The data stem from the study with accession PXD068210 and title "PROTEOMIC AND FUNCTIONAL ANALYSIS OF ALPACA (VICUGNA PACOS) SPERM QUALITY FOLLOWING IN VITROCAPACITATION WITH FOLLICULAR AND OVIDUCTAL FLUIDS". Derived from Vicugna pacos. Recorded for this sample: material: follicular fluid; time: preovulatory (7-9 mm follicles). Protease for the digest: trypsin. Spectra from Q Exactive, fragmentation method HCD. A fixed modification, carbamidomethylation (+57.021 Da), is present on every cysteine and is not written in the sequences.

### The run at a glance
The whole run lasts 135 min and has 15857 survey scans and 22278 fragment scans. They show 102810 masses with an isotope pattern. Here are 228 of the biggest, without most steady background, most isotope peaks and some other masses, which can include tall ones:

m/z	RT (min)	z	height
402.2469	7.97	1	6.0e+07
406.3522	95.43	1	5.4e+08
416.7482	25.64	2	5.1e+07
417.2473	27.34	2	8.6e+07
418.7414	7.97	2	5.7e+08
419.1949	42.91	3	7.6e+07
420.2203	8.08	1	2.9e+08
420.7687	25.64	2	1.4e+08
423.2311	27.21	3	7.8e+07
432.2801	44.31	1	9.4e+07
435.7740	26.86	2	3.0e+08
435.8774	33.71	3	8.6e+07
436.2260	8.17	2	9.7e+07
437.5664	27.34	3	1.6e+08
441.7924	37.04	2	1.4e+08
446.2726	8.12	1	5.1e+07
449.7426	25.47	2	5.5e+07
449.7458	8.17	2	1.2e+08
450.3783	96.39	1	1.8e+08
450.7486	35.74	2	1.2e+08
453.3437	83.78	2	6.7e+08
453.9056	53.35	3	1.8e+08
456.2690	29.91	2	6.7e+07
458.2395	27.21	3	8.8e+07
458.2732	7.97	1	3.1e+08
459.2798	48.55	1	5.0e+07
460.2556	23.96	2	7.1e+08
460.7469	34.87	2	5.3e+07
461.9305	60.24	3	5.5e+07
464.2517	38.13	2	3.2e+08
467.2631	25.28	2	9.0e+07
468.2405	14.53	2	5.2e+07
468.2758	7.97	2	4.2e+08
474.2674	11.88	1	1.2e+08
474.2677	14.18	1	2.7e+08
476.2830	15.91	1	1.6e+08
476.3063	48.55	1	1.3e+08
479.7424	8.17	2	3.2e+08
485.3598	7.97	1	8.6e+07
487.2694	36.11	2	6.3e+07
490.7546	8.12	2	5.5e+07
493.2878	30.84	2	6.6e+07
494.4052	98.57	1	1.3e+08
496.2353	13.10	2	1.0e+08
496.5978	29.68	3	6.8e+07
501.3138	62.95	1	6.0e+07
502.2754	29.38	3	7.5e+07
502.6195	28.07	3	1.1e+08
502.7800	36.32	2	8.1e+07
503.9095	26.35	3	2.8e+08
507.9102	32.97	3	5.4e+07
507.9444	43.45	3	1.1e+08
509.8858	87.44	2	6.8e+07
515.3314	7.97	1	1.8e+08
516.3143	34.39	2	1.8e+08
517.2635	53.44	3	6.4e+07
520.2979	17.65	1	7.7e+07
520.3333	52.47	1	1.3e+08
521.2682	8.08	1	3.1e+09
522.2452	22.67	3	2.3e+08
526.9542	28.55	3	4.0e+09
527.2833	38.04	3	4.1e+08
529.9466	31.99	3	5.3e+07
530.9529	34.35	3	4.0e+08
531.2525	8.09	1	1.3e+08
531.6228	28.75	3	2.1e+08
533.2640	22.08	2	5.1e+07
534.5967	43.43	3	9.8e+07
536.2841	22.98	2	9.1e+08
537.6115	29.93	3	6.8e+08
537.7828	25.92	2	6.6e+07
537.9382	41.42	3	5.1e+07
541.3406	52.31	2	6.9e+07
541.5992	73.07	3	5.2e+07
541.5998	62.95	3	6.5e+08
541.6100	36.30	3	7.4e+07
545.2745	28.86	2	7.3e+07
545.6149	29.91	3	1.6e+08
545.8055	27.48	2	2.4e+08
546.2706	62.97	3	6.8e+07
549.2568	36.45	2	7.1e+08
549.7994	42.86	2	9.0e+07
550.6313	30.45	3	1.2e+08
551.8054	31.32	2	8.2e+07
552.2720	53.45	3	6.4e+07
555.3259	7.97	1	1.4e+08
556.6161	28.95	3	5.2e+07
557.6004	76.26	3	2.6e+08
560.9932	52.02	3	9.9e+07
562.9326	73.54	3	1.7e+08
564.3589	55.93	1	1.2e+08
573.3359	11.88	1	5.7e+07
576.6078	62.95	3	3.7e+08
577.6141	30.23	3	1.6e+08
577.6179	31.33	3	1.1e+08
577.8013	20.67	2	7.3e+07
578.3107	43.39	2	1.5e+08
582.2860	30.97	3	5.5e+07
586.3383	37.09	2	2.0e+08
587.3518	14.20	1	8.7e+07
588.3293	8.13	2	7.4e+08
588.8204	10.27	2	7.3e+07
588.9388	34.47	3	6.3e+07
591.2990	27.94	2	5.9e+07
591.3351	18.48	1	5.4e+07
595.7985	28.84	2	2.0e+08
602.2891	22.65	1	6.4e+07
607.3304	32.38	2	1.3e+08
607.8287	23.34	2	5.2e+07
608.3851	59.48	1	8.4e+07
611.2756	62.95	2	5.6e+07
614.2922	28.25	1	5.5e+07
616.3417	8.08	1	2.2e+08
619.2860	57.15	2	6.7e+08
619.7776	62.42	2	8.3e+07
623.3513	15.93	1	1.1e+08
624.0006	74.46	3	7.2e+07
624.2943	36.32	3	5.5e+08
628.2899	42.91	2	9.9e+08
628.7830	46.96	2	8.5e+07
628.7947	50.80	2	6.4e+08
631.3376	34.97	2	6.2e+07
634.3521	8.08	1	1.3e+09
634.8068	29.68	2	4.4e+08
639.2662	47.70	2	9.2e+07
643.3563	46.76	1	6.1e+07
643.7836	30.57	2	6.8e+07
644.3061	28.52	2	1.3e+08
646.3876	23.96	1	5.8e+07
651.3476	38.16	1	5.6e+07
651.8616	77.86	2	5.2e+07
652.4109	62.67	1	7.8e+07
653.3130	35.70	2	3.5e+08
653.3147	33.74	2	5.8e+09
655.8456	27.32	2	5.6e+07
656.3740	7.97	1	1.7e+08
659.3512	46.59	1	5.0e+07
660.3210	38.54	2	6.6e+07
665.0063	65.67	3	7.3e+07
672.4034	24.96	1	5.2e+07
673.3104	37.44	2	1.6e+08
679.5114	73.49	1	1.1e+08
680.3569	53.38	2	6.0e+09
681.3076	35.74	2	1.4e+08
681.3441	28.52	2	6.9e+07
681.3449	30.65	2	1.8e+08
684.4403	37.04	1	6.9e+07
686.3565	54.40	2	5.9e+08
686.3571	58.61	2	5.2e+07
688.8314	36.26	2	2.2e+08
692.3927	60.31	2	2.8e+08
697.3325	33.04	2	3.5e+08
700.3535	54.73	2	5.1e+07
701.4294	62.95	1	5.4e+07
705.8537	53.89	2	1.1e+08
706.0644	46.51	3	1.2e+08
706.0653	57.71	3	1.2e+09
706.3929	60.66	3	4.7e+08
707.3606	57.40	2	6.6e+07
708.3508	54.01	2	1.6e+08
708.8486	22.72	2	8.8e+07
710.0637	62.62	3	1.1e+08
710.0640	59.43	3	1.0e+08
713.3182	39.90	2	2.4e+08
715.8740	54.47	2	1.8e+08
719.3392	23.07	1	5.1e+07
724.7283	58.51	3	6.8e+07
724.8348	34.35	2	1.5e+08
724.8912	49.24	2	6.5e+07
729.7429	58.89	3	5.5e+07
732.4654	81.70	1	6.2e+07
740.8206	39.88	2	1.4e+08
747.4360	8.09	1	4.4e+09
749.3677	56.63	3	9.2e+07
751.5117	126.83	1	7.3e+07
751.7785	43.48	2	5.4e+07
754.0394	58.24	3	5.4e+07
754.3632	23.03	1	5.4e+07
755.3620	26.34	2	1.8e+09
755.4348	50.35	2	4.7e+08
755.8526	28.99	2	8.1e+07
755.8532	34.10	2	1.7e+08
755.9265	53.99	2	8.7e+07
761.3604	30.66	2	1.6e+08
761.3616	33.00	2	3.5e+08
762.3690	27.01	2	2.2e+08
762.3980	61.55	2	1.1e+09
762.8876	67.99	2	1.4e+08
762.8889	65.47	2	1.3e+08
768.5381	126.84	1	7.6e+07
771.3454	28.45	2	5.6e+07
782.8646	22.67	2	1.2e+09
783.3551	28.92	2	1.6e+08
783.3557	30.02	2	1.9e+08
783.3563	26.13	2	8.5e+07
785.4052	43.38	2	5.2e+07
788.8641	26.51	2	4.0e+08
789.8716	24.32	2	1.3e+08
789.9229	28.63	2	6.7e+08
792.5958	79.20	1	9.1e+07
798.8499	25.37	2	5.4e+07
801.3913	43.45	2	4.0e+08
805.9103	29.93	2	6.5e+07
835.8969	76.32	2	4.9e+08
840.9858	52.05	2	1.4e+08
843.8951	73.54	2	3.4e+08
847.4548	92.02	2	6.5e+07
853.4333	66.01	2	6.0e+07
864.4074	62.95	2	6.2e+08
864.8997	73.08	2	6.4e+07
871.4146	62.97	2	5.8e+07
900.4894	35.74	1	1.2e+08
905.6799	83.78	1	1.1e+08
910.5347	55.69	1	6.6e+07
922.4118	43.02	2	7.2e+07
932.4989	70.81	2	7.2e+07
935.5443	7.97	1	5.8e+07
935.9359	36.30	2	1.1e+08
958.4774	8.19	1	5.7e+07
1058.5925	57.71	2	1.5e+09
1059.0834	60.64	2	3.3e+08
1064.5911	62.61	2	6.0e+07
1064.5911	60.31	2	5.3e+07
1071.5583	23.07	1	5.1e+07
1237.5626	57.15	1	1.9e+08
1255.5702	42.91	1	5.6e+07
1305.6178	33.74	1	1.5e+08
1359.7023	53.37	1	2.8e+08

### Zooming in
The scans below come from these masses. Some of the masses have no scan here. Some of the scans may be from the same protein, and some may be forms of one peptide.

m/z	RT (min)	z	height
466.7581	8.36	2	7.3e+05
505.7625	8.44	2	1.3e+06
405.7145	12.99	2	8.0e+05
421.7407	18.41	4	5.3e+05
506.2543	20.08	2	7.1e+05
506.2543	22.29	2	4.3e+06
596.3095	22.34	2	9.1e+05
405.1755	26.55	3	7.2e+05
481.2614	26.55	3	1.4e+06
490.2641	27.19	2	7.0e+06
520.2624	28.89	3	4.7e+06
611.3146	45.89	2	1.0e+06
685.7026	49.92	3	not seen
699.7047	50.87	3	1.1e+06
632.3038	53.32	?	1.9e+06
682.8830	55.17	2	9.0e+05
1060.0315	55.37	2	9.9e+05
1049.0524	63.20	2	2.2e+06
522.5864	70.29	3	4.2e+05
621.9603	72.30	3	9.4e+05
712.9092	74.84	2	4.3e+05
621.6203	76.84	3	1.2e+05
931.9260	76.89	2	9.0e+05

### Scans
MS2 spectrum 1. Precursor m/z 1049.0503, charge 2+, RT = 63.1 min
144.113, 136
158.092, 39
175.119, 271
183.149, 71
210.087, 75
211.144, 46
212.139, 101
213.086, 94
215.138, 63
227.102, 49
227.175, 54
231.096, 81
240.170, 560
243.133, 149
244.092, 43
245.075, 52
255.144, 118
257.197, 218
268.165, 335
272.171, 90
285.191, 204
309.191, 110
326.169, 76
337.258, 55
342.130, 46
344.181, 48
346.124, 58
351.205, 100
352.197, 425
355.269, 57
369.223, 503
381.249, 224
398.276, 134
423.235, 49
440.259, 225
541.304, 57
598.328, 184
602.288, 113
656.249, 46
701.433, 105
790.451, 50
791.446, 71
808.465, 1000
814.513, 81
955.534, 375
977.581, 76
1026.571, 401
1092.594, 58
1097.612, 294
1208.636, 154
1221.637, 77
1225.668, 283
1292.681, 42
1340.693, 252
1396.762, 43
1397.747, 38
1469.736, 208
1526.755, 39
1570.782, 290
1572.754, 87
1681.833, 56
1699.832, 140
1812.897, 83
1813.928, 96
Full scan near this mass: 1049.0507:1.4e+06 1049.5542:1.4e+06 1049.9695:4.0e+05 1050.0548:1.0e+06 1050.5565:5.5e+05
Fragment ions:
- y8, 808.465
- y3, 369.223
- y3-NH3, 352.197
- y10, 1026.571
- y9, 955.534
- b2-NH3, 268.165
- y11, 1097.612
- y15, 1570.782
- y12, 1225.668
- y1, 175.119
- y13, 1340.693
- y4, 440.259
- b3-NH3, 381.249
- a2, 257.197
- y14, 1469.736
- b2, 285.191
- y6, 598.328
- y12-NH3, 1208.636
- internal-LE, 243.133
- y16, 1699.832
- a1, 144.113
- b3, 398.276
- y2-NH3, 255.144
- internal-ET-H2O, 213.086
- y2, 272.171
- y17, 1812.897
- internal-ET, 231.096
- internal-LET-H2O, 326.169
- y8-NH3, 791.446
- internal-PL-CO, 183.149
- internal-LE-CO, 215.138
- internal-TED, 346.124
- y5, 541.304
- internal-LL, 227.175
- internal-ED, 245.075
- y8-H2O, 790.451
- y4-NH3, 423.235
- internal-LET, 344.181
- internal-PL, 211.144
- internal-DQ, 244.092
- y1-NH3, 158.092
Best match: (+43.01)-KLLETEDQAAFPLGTAPPR
Confidence: 60%
Alternatives: K(+43.01)LLETEDQAAFPLGTAPPR 30%
The peaks do not settle the modification site.

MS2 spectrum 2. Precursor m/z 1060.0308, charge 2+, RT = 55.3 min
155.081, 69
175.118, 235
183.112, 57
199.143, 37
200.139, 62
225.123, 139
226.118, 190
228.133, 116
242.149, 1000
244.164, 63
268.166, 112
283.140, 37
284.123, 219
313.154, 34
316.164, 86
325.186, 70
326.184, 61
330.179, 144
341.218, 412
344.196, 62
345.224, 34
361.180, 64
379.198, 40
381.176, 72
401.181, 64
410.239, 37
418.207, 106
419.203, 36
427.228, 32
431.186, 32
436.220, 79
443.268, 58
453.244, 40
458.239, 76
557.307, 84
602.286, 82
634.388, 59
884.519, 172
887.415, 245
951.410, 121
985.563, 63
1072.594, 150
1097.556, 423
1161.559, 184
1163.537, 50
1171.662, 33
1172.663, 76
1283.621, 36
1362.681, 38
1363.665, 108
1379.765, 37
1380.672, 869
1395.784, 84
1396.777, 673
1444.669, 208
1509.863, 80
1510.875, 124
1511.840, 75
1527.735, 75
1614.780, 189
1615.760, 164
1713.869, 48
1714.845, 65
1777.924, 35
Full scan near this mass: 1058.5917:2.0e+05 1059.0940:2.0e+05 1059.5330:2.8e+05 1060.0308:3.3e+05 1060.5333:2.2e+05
Fragment ions:
- b2, 242.149
- y13-CH4SO, 1380.672
- y10-CH4SO, 1097.556
- b3, 341.218
- y8-CH4SO, 887.415
- y1, 175.118
- internal-PGE, 284.123
- y13, 1444.669
- y15-CH4SO, 1614.780
- y10, 1161.559
- b2-NH3, 225.123
- y8, 951.410
- y14-CH4SO, 1527.735
- internal-PGEP, 381.176
- y12-CH4SO, 1283.621
Best match: IQVVSFPGEPLPQTSSM(+15.99)ER selected as M+1
Confidence: 60%

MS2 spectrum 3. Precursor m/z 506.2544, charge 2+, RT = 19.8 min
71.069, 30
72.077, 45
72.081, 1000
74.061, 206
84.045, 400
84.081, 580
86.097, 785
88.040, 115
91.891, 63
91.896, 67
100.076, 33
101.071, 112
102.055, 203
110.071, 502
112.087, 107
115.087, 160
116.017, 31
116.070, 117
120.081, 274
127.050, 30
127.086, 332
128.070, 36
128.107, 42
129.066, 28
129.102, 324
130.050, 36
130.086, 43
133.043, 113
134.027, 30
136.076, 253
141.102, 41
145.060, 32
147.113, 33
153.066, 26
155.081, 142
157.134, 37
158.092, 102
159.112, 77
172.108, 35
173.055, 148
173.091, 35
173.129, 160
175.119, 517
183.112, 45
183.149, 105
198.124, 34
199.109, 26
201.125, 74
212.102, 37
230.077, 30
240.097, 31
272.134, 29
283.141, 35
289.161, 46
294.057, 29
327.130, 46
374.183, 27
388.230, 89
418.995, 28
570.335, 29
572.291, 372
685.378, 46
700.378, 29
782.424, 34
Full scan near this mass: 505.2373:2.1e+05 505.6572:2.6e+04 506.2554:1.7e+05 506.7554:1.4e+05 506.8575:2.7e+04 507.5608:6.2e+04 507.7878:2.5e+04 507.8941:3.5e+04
Fragment ions:
- imm(L/I), 86.097
- y1, 175.119
- imm(H), 110.071
- y4, 572.291
- imm(Y), 136.076
- b2, 173.055
- a1, 88.040
- imm(R-NH3), 112.087
- y1-NH3, 158.092
- y5, 685.378
- b4, 327.130
- internal-GGP, 212.102
- y6, 782.424
- a2, 145.060
- b3, 230.077
Best match: N(+0.98)GGPLPYHR
Confidence: 98%

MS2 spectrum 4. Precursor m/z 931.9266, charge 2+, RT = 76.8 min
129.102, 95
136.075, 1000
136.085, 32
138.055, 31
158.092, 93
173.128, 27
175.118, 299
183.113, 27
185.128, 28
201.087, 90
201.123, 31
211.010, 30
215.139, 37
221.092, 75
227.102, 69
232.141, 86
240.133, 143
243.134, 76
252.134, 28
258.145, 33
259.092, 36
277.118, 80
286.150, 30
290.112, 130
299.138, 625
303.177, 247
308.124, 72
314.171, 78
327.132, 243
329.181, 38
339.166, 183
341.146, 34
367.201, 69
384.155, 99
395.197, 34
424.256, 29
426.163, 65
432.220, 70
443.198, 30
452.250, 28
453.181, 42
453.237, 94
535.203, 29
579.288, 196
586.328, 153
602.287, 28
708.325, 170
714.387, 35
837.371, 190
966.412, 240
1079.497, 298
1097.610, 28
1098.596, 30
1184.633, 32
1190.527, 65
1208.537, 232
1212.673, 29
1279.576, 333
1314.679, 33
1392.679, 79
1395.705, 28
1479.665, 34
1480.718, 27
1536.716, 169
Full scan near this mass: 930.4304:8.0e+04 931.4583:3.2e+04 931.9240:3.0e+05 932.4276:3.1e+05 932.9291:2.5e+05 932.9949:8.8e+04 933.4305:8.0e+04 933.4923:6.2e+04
Fragment ions:
- imm(Y), 136.075
- a2, 299.138
- y11, 1279.576
- y1, 175.118
- y9, 1079.497
- y3, 303.177
- b2, 327.132
- y8, 966.412
- y10, 1208.537
- y5, 579.288
- y7, 837.371
- y6, 708.325
- y14, 1536.716
- internal-GSL-H2O, 240.133
- internal-YGS-H2O, 290.112
- b3, 384.155
- y1-NH3, 158.092
- internal-AQ(+0.98), 201.087
- y2, 232.141
- internal-EF, 277.118
- y12, 1392.679
- internal-LAQ(+0.98), 314.171
- internal-Q(+0.98)L, 243.134
- internal-YG, 221.092
- internal-YGS, 308.124
- y4, 432.220
- y10-H2O, 1190.527
- b4-H2O, 453.181
- internal-GSLA, 329.181
- internal-Q(+0.98)L-CO, 215.139
- internal-EE, 259.092
- internal-GSL, 258.145
- internal-SL, 201.123
- y3-NH3, 286.150
- internal-EEEF, 535.203
- internal-LA, 185.128
- internal-SL-CO, 173.128
- internal-SL-H2O, 183.113
Best match: YYGSLAQ(+0.98)LEEEFEAGR
Confidence: 99%

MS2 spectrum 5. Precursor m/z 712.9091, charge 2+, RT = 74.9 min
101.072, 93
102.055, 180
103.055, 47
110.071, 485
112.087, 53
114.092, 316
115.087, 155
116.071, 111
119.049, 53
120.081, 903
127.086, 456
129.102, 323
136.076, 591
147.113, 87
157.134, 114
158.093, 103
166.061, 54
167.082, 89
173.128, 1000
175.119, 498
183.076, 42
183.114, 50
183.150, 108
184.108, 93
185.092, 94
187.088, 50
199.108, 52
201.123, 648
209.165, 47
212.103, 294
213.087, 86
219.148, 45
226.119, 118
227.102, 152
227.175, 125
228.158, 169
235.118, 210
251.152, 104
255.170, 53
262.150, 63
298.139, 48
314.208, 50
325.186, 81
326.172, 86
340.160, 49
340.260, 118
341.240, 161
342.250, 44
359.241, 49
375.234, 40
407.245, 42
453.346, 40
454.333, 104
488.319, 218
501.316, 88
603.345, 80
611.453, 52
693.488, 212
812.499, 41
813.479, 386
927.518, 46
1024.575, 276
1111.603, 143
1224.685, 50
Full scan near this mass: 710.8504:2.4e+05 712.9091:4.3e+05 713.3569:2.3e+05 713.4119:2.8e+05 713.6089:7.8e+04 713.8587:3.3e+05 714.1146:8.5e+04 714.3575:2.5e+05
Fragment ions:
- a2, 173.128
- b2, 201.123
- y1, 175.119
- y7, 813.479
- y9, 1024.575
- y4, 488.319
- y10, 1111.603
- y1-NH3, 158.093
- internal-PLD, 326.172
- internal-NPL, 325.186
- y5, 603.345
- y2, 262.150
- imm(R-NH3), 112.087
- b3, 314.208
- b2-H2O, 183.114
- y11, 1224.685
- y8, 927.518
- y7(2+), 407.245
- y3, 375.234
Best match: SILSPNPLDLISR
Confidence: 99%

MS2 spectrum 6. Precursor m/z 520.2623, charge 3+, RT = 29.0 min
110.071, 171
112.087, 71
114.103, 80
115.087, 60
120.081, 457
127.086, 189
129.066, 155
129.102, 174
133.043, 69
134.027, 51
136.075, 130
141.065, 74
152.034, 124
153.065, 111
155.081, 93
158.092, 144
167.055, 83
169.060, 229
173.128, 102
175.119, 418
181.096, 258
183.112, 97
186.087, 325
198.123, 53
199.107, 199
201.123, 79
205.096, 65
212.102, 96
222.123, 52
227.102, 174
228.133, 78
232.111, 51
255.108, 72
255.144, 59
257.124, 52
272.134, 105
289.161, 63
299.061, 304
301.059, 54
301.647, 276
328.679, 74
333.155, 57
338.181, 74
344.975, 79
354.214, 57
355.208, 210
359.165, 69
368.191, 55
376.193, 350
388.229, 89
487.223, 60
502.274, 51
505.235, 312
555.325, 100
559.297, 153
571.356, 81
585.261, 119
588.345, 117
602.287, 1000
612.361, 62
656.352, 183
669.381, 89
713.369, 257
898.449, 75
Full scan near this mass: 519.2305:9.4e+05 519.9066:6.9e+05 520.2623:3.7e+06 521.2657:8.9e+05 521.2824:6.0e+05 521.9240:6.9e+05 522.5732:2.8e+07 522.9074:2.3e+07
Fragment ions:
- y1, 175.119
- imm(H), 110.071
- y1-NH3, 158.092
- imm(Y), 136.075
- y5, 588.345
- imm(R-NH3), 112.087
- b2, 257.124
Best match: QQREHYEATIQR
Confidence: 30%

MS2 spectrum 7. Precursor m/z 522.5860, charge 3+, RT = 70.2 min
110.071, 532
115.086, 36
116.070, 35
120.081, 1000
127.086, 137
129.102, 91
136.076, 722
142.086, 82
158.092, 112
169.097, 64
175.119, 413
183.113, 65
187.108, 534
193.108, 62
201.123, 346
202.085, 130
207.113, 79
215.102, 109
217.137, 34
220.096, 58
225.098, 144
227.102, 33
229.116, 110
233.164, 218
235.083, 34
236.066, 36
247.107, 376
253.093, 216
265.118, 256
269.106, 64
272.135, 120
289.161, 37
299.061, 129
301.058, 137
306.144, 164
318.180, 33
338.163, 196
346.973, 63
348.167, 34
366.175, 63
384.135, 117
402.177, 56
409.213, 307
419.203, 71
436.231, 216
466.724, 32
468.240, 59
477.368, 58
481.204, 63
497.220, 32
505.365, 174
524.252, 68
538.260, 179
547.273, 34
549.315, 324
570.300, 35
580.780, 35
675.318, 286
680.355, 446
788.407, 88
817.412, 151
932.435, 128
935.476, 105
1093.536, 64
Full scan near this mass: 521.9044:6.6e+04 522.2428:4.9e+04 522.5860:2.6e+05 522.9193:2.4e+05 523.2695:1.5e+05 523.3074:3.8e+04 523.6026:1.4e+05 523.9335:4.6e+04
Fragment ions:
- imm(F), 120.081
- imm(Y), 136.076
- imm(H), 110.071
- y5, 680.355
- y1, 175.119
- internal-LD-CO, 201.123
- y4, 549.315
- y6(2+), 409.213
- a2, 265.118
- y3, 436.231
- internal-DH, 253.093
- y6, 817.412
- internal-DH-CO, 225.098
- y7, 932.435
- y2-NH3, 272.135
- internal-DHM, 384.135
- y1-NH3, 158.092
- internal-LD, 229.116
- y3-NH3, 419.203
- internal-HM, 269.106
- internal-IDH, 366.175
- internal-DIDH, 481.204
- y2, 289.161
- y9(2+), 580.780
- y7(2+), 466.724
- internal-IDHM, 497.220
Best match: EYLDIDHMIFNR
Confidence: 99%

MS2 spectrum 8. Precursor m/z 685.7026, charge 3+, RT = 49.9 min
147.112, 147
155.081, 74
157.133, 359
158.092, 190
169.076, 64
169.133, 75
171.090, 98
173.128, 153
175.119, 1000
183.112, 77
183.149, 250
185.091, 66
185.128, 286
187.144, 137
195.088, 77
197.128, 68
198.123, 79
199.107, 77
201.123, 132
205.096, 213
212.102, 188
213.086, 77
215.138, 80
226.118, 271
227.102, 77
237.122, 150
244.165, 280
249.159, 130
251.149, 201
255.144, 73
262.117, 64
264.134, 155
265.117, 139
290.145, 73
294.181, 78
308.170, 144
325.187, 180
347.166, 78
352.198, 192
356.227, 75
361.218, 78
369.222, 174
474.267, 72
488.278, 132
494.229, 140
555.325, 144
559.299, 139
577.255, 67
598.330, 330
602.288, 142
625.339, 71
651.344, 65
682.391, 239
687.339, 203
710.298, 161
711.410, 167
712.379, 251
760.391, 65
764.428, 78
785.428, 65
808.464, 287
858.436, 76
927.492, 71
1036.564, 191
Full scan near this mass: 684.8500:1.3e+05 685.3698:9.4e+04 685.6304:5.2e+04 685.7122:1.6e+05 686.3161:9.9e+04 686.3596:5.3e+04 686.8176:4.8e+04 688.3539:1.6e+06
Fragment ions:
- y1, 175.119
- y6, 598.330
- y8, 808.464
- y3-NH3, 352.198
- y1-NH3, 158.092
- y3, 369.222
- y7, 711.410
- b3-H2O(2+), 169.133
- y2-NH3, 255.144
Best match: KLLETEDQAAFPLGTAPPR selected as M+1
Confidence: 80%

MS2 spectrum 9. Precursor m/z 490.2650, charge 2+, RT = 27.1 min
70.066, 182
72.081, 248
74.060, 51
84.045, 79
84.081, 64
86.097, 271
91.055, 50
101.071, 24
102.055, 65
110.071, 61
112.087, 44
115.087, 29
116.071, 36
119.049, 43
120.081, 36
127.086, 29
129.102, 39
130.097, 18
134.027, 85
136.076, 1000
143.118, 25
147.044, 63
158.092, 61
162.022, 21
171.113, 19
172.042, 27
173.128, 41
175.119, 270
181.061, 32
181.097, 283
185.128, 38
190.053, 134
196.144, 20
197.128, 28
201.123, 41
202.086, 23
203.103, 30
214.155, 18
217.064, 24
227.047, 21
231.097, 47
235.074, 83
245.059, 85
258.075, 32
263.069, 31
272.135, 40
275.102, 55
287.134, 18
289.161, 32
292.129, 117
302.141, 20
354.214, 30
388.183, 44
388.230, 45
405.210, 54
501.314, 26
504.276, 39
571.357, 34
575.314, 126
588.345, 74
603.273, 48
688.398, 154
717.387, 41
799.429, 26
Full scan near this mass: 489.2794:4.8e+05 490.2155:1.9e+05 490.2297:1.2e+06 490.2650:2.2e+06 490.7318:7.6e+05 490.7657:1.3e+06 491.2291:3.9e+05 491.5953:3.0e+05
Fragment ions:
- imm(Y), 136.076
- imm(L/I), 86.097
- y1, 175.119
- imm(V), 72.081
- y6, 688.398
- b5, 575.314
- b2, 292.129
- imm(Q-NH3), 84.045
- y1-NH3, 158.092
- b2-NH3, 275.102
- b3, 405.210
- imm(T), 74.060
- internal-TQ(+0.98), 231.097
- imm(R-NH3), 112.087
- b3-NH3, 388.183
- internal-VT, 201.123
- internal-VT-CO, 173.128
- y4, 504.276
- internal-LA, 185.128
- internal-TQ(+0.98)-CO, 203.103
- y7-NH3, 799.429
- internal-AV-CO, 143.118
- imm(Q), 101.071
- internal-AV, 171.113
- y2-NH3, 287.134
Best match: YQLAVTQ(+0.98)R
Confidence: 98%

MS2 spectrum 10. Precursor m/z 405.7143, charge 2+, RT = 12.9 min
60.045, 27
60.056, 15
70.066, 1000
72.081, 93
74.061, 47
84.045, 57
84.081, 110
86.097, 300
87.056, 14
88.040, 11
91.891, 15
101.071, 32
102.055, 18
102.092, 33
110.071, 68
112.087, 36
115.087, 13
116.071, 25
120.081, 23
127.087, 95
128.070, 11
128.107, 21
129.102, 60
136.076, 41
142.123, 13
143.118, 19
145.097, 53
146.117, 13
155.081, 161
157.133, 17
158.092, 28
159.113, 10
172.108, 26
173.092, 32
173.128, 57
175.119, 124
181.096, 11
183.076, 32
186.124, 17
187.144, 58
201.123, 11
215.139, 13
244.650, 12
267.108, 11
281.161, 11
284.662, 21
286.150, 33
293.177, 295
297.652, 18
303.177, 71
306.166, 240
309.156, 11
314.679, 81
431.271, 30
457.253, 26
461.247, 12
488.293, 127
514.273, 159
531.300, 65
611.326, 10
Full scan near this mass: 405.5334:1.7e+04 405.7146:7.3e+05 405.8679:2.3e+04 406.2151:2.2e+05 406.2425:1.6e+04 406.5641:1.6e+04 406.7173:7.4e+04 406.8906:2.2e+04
Fragment ions: none made
Best match: none found

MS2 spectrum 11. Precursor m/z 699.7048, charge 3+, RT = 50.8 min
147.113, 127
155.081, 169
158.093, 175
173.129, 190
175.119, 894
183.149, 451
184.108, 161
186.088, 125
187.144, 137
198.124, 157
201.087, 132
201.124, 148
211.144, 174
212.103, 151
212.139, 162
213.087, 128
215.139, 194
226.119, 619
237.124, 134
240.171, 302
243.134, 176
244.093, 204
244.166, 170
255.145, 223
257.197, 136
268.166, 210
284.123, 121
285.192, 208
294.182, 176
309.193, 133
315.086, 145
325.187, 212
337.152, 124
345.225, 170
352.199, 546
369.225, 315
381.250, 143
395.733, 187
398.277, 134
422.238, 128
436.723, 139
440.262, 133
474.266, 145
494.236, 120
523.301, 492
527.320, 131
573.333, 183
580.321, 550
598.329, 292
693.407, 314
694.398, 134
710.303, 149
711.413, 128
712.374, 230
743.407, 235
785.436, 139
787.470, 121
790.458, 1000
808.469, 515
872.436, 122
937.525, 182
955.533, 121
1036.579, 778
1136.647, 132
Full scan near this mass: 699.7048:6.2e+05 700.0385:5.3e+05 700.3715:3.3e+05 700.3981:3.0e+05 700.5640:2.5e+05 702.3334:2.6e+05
Fragment ions:
- y8-H2O, 790.458
- y1, 175.119
- y6-H2O, 580.321
- y3-NH3, 352.199
- y8, 808.469
- y5-H2O, 523.301
- internal-PL-CO, 183.149
- y3, 369.225
- y7-H2O, 693.407
- y6, 598.329
- y2-NH3, 255.145
- b2-NH3, 268.166
- b2, 285.192
- internal-DQ, 244.093
- internal-LE-CO, 215.139
- y8-H2O(2+), 395.733
- y9-H2O, 937.525
- internal-LE, 243.134
- y1-NH3, 158.093
- internal-PL, 211.144
- b3-NH3, 381.250
- b7(2+), 436.723
- a2, 257.197
- b3, 398.277
- y4, 440.262
- b4, 527.320
- y7, 711.413
- b7, 872.436
- y9, 955.533
Best match: K(+43.01)LLETEDQAAFPLGTAPPR
Confidence: 65%
Alternatives: (+43.01)-KLLETEDQAAFPLGTAPPR 20%
The peaks do not settle the modification site.

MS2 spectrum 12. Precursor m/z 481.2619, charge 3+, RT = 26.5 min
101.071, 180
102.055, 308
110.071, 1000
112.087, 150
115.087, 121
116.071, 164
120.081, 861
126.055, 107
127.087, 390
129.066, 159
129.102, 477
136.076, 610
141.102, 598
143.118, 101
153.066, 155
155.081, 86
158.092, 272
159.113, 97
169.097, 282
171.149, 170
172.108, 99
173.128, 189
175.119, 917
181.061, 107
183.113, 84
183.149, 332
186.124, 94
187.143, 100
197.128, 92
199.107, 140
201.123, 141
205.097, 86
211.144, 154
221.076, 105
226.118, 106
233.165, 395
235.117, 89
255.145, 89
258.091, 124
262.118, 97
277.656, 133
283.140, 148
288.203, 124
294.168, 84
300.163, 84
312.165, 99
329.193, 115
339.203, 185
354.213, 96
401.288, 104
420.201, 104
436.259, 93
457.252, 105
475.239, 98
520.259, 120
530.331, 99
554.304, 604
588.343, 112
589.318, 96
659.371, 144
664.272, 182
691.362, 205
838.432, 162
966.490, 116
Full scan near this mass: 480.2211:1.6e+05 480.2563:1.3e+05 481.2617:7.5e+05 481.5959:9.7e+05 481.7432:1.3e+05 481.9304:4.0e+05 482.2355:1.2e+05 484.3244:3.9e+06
Fragment ions:
- imm(H), 110.071
- y1, 175.119
- imm(F), 120.081
- y5, 554.304
- a2, 141.102
- internal-GP-CO, 127.087
- internal-PL-CO, 183.149
- b2, 169.097
- y1-NH3, 158.092
- y6, 691.362
- internal-PLQ, 339.203
- imm(Q), 101.071
- y7, 838.432
- internal-PL, 211.144
- imm(R-NH3), 112.087
- internal-PQG, 283.140
- y5(2+), 277.656
- y8, 966.490
- y3, 329.193
- internal-PQ, 226.118
- y4, 457.252
- internal-HPQG, 420.201
- y3-NH3, 312.165
- y8-NH3(2+), 475.239
- internal-PPLQ, 436.259
- internal-HP, 235.117
- y2-NH3, 255.145
- internal-GP, 155.081
Best match: PAPPLQFHPQGPR
Confidence: 99%

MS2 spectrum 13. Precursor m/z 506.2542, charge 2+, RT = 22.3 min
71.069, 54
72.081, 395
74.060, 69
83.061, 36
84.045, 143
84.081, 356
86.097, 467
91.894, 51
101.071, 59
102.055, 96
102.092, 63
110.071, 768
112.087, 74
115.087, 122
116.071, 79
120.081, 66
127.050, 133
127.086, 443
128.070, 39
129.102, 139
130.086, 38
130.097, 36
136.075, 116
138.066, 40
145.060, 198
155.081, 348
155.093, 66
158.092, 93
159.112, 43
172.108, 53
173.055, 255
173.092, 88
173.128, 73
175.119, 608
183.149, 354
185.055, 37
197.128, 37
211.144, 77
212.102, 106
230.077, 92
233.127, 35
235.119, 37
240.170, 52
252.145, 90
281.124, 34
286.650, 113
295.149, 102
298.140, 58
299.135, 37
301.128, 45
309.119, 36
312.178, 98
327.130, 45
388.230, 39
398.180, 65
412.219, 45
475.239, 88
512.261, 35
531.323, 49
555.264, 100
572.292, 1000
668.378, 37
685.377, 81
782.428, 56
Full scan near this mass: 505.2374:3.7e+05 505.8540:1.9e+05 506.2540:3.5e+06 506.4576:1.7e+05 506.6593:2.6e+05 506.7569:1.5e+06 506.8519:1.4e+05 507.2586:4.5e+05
Same precursor as scan 3, but 2 min later. The peaks in common include that scan's b2, b3, b4, y1, y4, y5 and y6.
Fragment ions:
- y4, 572.292
- imm(H), 110.071
- y1, 175.119
- imm(L/I), 86.097
- internal-GP-CO, 127.086
- internal-PL-CO, 183.149
- internal-GP, 155.081
- b2, 173.055
- a2, 145.060
- imm(Y), 136.075
- y4(2+), 286.650
- internal-GGP, 212.102
- y2-NH3, 295.149
- y4-NH3, 555.264
- y2, 312.178
- y1-NH3, 158.092
- b3, 230.077
- y3, 475.239
- y5, 685.377
- internal-PL, 211.144
- imm(R-NH3), 112.087
- internal-PYH, 398.180
- y6, 782.428
- internal-YH, 301.128
- b4, 327.130
- a4, 299.135
- b4-H2O, 309.119
Best match: N(+0.98)GGPLPYHR
Confidence: 98%

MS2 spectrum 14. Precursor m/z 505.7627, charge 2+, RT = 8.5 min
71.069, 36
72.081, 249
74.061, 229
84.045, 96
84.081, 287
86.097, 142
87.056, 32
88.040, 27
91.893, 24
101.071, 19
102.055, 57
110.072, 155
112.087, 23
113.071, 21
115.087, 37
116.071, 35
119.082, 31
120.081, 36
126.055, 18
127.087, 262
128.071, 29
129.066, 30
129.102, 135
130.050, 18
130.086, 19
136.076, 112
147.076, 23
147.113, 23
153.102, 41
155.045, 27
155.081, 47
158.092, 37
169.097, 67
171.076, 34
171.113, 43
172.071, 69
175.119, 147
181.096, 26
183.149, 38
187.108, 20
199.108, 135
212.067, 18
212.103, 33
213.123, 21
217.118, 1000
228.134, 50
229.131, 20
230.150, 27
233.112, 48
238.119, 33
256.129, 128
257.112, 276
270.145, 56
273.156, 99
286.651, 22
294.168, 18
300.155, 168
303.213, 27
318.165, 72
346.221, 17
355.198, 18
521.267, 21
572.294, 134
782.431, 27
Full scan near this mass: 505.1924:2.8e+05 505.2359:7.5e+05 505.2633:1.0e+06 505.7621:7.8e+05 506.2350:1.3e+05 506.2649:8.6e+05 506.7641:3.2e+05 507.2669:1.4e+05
Relative to scan 13, the neutral mass is about 0.98 Da lighter. Recurring here: scan 13's y1, y4, y4(2+) and y6. Moved by the same mass: scan 13's b2 to 172.071.
Fragment ions:
- imm(H), 110.072
- y1, 175.119
- imm(L/I), 86.097
- y4, 572.294
- imm(Y), 136.076
- b2, 172.071
- y1-NH3, 158.092
- a1, 87.056
- b2-NH3, 155.045
- y6, 782.431
- imm(R-NH3), 112.087
- y4(2+), 286.651
- b3-NH3, 212.067
- y2-H2O, 294.168
Best match: NGGPLPYHR
Confidence: 98%

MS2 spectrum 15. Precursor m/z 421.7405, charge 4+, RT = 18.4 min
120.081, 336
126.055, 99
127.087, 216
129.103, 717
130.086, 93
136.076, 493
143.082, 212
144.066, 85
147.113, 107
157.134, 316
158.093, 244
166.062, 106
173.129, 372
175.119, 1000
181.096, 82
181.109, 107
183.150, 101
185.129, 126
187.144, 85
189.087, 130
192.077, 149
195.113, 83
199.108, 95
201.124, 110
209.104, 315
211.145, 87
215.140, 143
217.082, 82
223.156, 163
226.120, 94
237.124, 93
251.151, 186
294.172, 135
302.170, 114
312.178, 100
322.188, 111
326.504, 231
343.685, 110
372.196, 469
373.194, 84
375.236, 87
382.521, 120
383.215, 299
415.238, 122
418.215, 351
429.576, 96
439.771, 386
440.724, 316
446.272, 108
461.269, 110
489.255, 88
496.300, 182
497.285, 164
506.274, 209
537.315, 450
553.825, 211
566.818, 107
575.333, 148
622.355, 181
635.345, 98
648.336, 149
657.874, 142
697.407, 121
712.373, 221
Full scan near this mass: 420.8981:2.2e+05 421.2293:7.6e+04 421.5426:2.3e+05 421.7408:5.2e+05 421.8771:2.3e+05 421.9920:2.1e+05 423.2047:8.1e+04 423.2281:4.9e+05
Fragment ions:
- y1, 175.119
- y5, 537.315
- y8(2+), 439.771
- b11(3+), 383.215
- a2, 158.093
- y10(2+), 553.825
- y11(2+), 622.355
- y9(2+), 497.285
- y12(2+), 657.874
- y11(3+), 415.238
- internal-LAH, 322.188
- b9(3+), 312.178
Best match: (+43.01)-AAALAHLDKGRPPPAR
Confidence: 65%

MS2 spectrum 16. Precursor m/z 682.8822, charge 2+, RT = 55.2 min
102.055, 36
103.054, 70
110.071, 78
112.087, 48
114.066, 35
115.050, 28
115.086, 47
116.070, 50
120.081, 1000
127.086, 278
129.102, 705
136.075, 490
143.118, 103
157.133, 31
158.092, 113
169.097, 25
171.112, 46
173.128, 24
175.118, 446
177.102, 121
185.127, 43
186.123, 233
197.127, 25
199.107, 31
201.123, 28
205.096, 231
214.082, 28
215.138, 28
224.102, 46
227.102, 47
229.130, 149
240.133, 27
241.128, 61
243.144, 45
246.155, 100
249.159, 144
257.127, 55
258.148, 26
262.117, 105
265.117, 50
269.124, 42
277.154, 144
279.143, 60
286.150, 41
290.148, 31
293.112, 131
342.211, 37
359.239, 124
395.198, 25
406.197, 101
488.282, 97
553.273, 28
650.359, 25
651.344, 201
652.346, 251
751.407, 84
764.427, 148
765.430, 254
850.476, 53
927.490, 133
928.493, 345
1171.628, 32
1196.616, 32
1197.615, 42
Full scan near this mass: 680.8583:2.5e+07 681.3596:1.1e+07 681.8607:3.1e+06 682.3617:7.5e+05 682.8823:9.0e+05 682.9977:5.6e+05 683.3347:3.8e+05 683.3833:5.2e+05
Fragment ions:
- imm(Y), 136.075
- y1, 175.118
- y1-NH3, 158.092
- a2, 143.118
- y7, 751.407
- y8, 850.476
- imm(R-NH3), 112.087
- b2, 171.112
- b3-H2O, 240.133
- y3, 395.198
- y6, 650.359
Best match: GLSSGLVTAALYGR
Confidence: 98%

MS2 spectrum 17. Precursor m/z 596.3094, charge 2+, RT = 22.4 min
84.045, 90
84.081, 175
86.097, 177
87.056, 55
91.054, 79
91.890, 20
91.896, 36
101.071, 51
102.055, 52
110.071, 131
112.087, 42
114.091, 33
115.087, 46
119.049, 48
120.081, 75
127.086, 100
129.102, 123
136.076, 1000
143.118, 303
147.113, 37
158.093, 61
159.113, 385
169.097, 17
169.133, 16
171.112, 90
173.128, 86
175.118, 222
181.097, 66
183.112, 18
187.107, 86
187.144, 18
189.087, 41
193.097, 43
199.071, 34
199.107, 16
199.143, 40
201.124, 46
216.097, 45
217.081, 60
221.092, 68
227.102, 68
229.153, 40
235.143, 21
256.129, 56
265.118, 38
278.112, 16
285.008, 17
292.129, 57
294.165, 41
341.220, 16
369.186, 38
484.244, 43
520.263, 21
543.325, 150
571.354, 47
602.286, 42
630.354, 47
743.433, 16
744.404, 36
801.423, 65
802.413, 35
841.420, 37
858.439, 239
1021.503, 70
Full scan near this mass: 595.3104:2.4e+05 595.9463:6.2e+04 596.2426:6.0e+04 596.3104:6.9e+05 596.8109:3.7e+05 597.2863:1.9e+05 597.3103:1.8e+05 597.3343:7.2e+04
Fragment ions:
- imm(Y), 136.076
- a2, 143.118
- y9, 858.439
- y1, 175.118
- imm(L/I), 86.097
- y5, 543.325
- b2, 171.112
- y10, 1021.503
- internal-YG, 221.092
- y8, 801.423
- y1-NH3, 158.093
- internal-PSA, 256.129
- imm(N), 87.056
- y6, 630.354
- internal-YG-CO, 193.097
- imm(R-NH3), 112.087
- y9-NH3, 841.420
- y7, 744.404
- internal-YGG, 278.112
Best match: AVYGGNSPSALR
Confidence: 99%

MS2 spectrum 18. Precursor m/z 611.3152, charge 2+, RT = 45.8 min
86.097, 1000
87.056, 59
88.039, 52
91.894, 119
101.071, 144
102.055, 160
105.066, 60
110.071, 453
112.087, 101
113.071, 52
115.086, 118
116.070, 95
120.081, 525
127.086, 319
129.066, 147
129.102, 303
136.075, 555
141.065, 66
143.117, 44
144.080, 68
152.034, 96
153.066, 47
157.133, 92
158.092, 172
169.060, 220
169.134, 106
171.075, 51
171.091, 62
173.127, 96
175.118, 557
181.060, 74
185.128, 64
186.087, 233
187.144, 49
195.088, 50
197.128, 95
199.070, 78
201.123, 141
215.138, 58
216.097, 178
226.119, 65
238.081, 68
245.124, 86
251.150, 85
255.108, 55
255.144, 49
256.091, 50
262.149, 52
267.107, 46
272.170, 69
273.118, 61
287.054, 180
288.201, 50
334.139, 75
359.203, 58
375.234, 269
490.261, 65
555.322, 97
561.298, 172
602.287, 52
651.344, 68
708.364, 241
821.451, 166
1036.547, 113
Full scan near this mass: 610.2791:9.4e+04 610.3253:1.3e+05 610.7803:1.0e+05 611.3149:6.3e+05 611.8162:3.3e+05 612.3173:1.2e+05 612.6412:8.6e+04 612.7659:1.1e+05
Fragment ions:
- imm(L/I), 86.097
- y1, 175.118
- imm(F), 120.081
- y3, 375.234
- y6, 708.364
- b2, 186.087
- b2-NH3, 169.060
- internal-QS, 216.097
- a2, 158.092
- y5, 561.298
- y7, 821.451
- imm(Q), 101.071
- internal-LS, 201.123
- y9, 1036.547
- imm(R-NH3), 112.087
- internal-LS-CO, 173.127
- a3, 245.124
- internal-FAD, 334.139
- y4, 490.261
- b3, 273.118
- b3-H2O, 255.108
- imm(D), 88.039
- y2, 262.149
- b3-NH3, 256.091
Best match: GQSQLFADLSR
Confidence: 99%

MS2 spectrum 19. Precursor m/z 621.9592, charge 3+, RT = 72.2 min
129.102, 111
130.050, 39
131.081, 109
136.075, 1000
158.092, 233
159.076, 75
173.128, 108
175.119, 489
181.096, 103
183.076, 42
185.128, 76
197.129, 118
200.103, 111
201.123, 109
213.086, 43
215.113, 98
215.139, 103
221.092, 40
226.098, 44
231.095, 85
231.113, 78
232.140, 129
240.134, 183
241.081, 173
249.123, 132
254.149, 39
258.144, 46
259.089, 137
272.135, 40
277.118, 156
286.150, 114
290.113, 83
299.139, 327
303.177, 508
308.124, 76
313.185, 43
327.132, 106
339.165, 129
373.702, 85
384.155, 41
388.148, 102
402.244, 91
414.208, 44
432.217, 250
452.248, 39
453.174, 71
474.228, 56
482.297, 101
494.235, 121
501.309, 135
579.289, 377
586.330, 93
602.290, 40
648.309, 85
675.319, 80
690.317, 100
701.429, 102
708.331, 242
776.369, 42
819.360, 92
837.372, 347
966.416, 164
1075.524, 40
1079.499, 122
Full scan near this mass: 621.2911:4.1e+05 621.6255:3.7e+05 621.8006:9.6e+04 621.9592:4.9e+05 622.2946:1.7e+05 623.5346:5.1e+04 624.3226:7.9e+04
Fragment ions:
- imm(Y), 136.075
- y3, 303.177
- y1, 175.119
- y5, 579.289
- y7, 837.372
- a2, 299.139
- y4, 432.217
- y6, 708.331
- y1-NH3, 158.092
- internal-GSL-H2O, 240.134
- y8, 966.416
- internal-EF, 277.118
- internal-EF-CO, 249.123
- y2, 232.140
- y9, 1079.499
- y3-NH3, 286.150
- internal-AQ, 200.103
- internal-SL, 201.123
- internal-SL-CO, 173.128
- b2, 327.132
- y6-H2O, 690.317
- y2-NH3, 215.113
- y7-H2O, 819.360
- internal-YGS-H2O, 290.113
- internal-YGS, 308.124
- internal-LA, 185.128
- b4-H2O, 453.174
- internal-GSL, 258.144
- y4-H2O, 414.208
- internal-LAQ, 313.185
- b3, 384.155
- internal-YG, 221.092
Best match: YYGSLAQLEEEFEAGR selected as M+2
Confidence: 99%

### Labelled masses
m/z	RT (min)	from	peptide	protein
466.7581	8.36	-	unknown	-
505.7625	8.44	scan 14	NGGPLPYHR	Amine oxidase (A0A6J3B5F3)
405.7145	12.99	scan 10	unknown	-
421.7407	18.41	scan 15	(+43.01)-AAALAHLDKGRPPPAR (uncertain)	Amine oxidase (A0A6J3B5F3), if the peptide is right
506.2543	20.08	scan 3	N(+0.98)GGPLPYHR	Amine oxidase (A0A6J3B5F3)
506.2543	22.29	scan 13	N(+0.98)GGPLPYHR	Amine oxidase (A0A6J3B5F3)
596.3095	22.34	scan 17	AVYGGNSPSALR	Amine oxidase (A0A6J3B5F3)
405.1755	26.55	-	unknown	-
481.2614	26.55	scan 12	PAPPLQFHPQGPR	Amine oxidase (A0A6J3B5F3)
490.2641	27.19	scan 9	YQLAVTQ(+0.98)R	Amine oxidase (A0A6J3B5F3)
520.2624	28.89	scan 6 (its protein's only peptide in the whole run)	QQREHYEATIQR (only a guess)	CEP131, if the peptide is right (rests on one peptide)
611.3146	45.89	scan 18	GQSQLFADLSR	a variant or close relative of Amine oxidase (A0A6J3B5F3)
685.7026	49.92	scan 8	KLLETEDQAAFPLGTAPPR selected as M+1 (uncertain)	Amine oxidase (A0A6J3B5F3), if the peptide is right
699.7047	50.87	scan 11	K(+43.01)LLETEDQAAFPLGTAPPR (site uncertain)	Amine oxidase (A0A6J3B5F3)
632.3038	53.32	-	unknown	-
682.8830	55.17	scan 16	GLSSGLVTAALYGR	BTD
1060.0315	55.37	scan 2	IQVVSFPGEPLPQTSSM(+15.99)ER selected as M+1 (uncertain)	Amine oxidase (A0A6J3B5F3), if the peptide is right
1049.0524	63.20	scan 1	(+43.01)-KLLETEDQAAFPLGTAPPR (site uncertain)	Amine oxidase (A0A6J3B5F3)
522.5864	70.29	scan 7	EYLDIDHMIFNR	Amine oxidase (A0A6J3B5F3)
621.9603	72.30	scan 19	YYGSLAQLEEEFEAGR selected as M+2	Amine oxidase (A0A6J3B5F3)
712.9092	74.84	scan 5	SILSPNPLDLISR	BTD
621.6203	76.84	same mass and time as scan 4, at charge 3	YYGSLAQ(+0.98)LEEEFEAGR	Amine oxidase (A0A6J3B5F3)
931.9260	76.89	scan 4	YYGSLAQ(+0.98)LEEEFEAGR	Amine oxidase (A0A6J3B5F3)

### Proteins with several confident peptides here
- Scans 1, 3, 4, 7, 9, 11, 12, 13, 14, 17, 18 and 19: 8 peptides of Amine oxidase (LOC140685357, A0A6J3B5F3) or of its close relatives. Scans 2, 8 and 15 may belong here too.
- Scans 5 and 16: 2 peptides of Biotinidase (BTD, A0A6J0AKU9). These scans cover residues 47-59 and 505-518 of its 523 residues.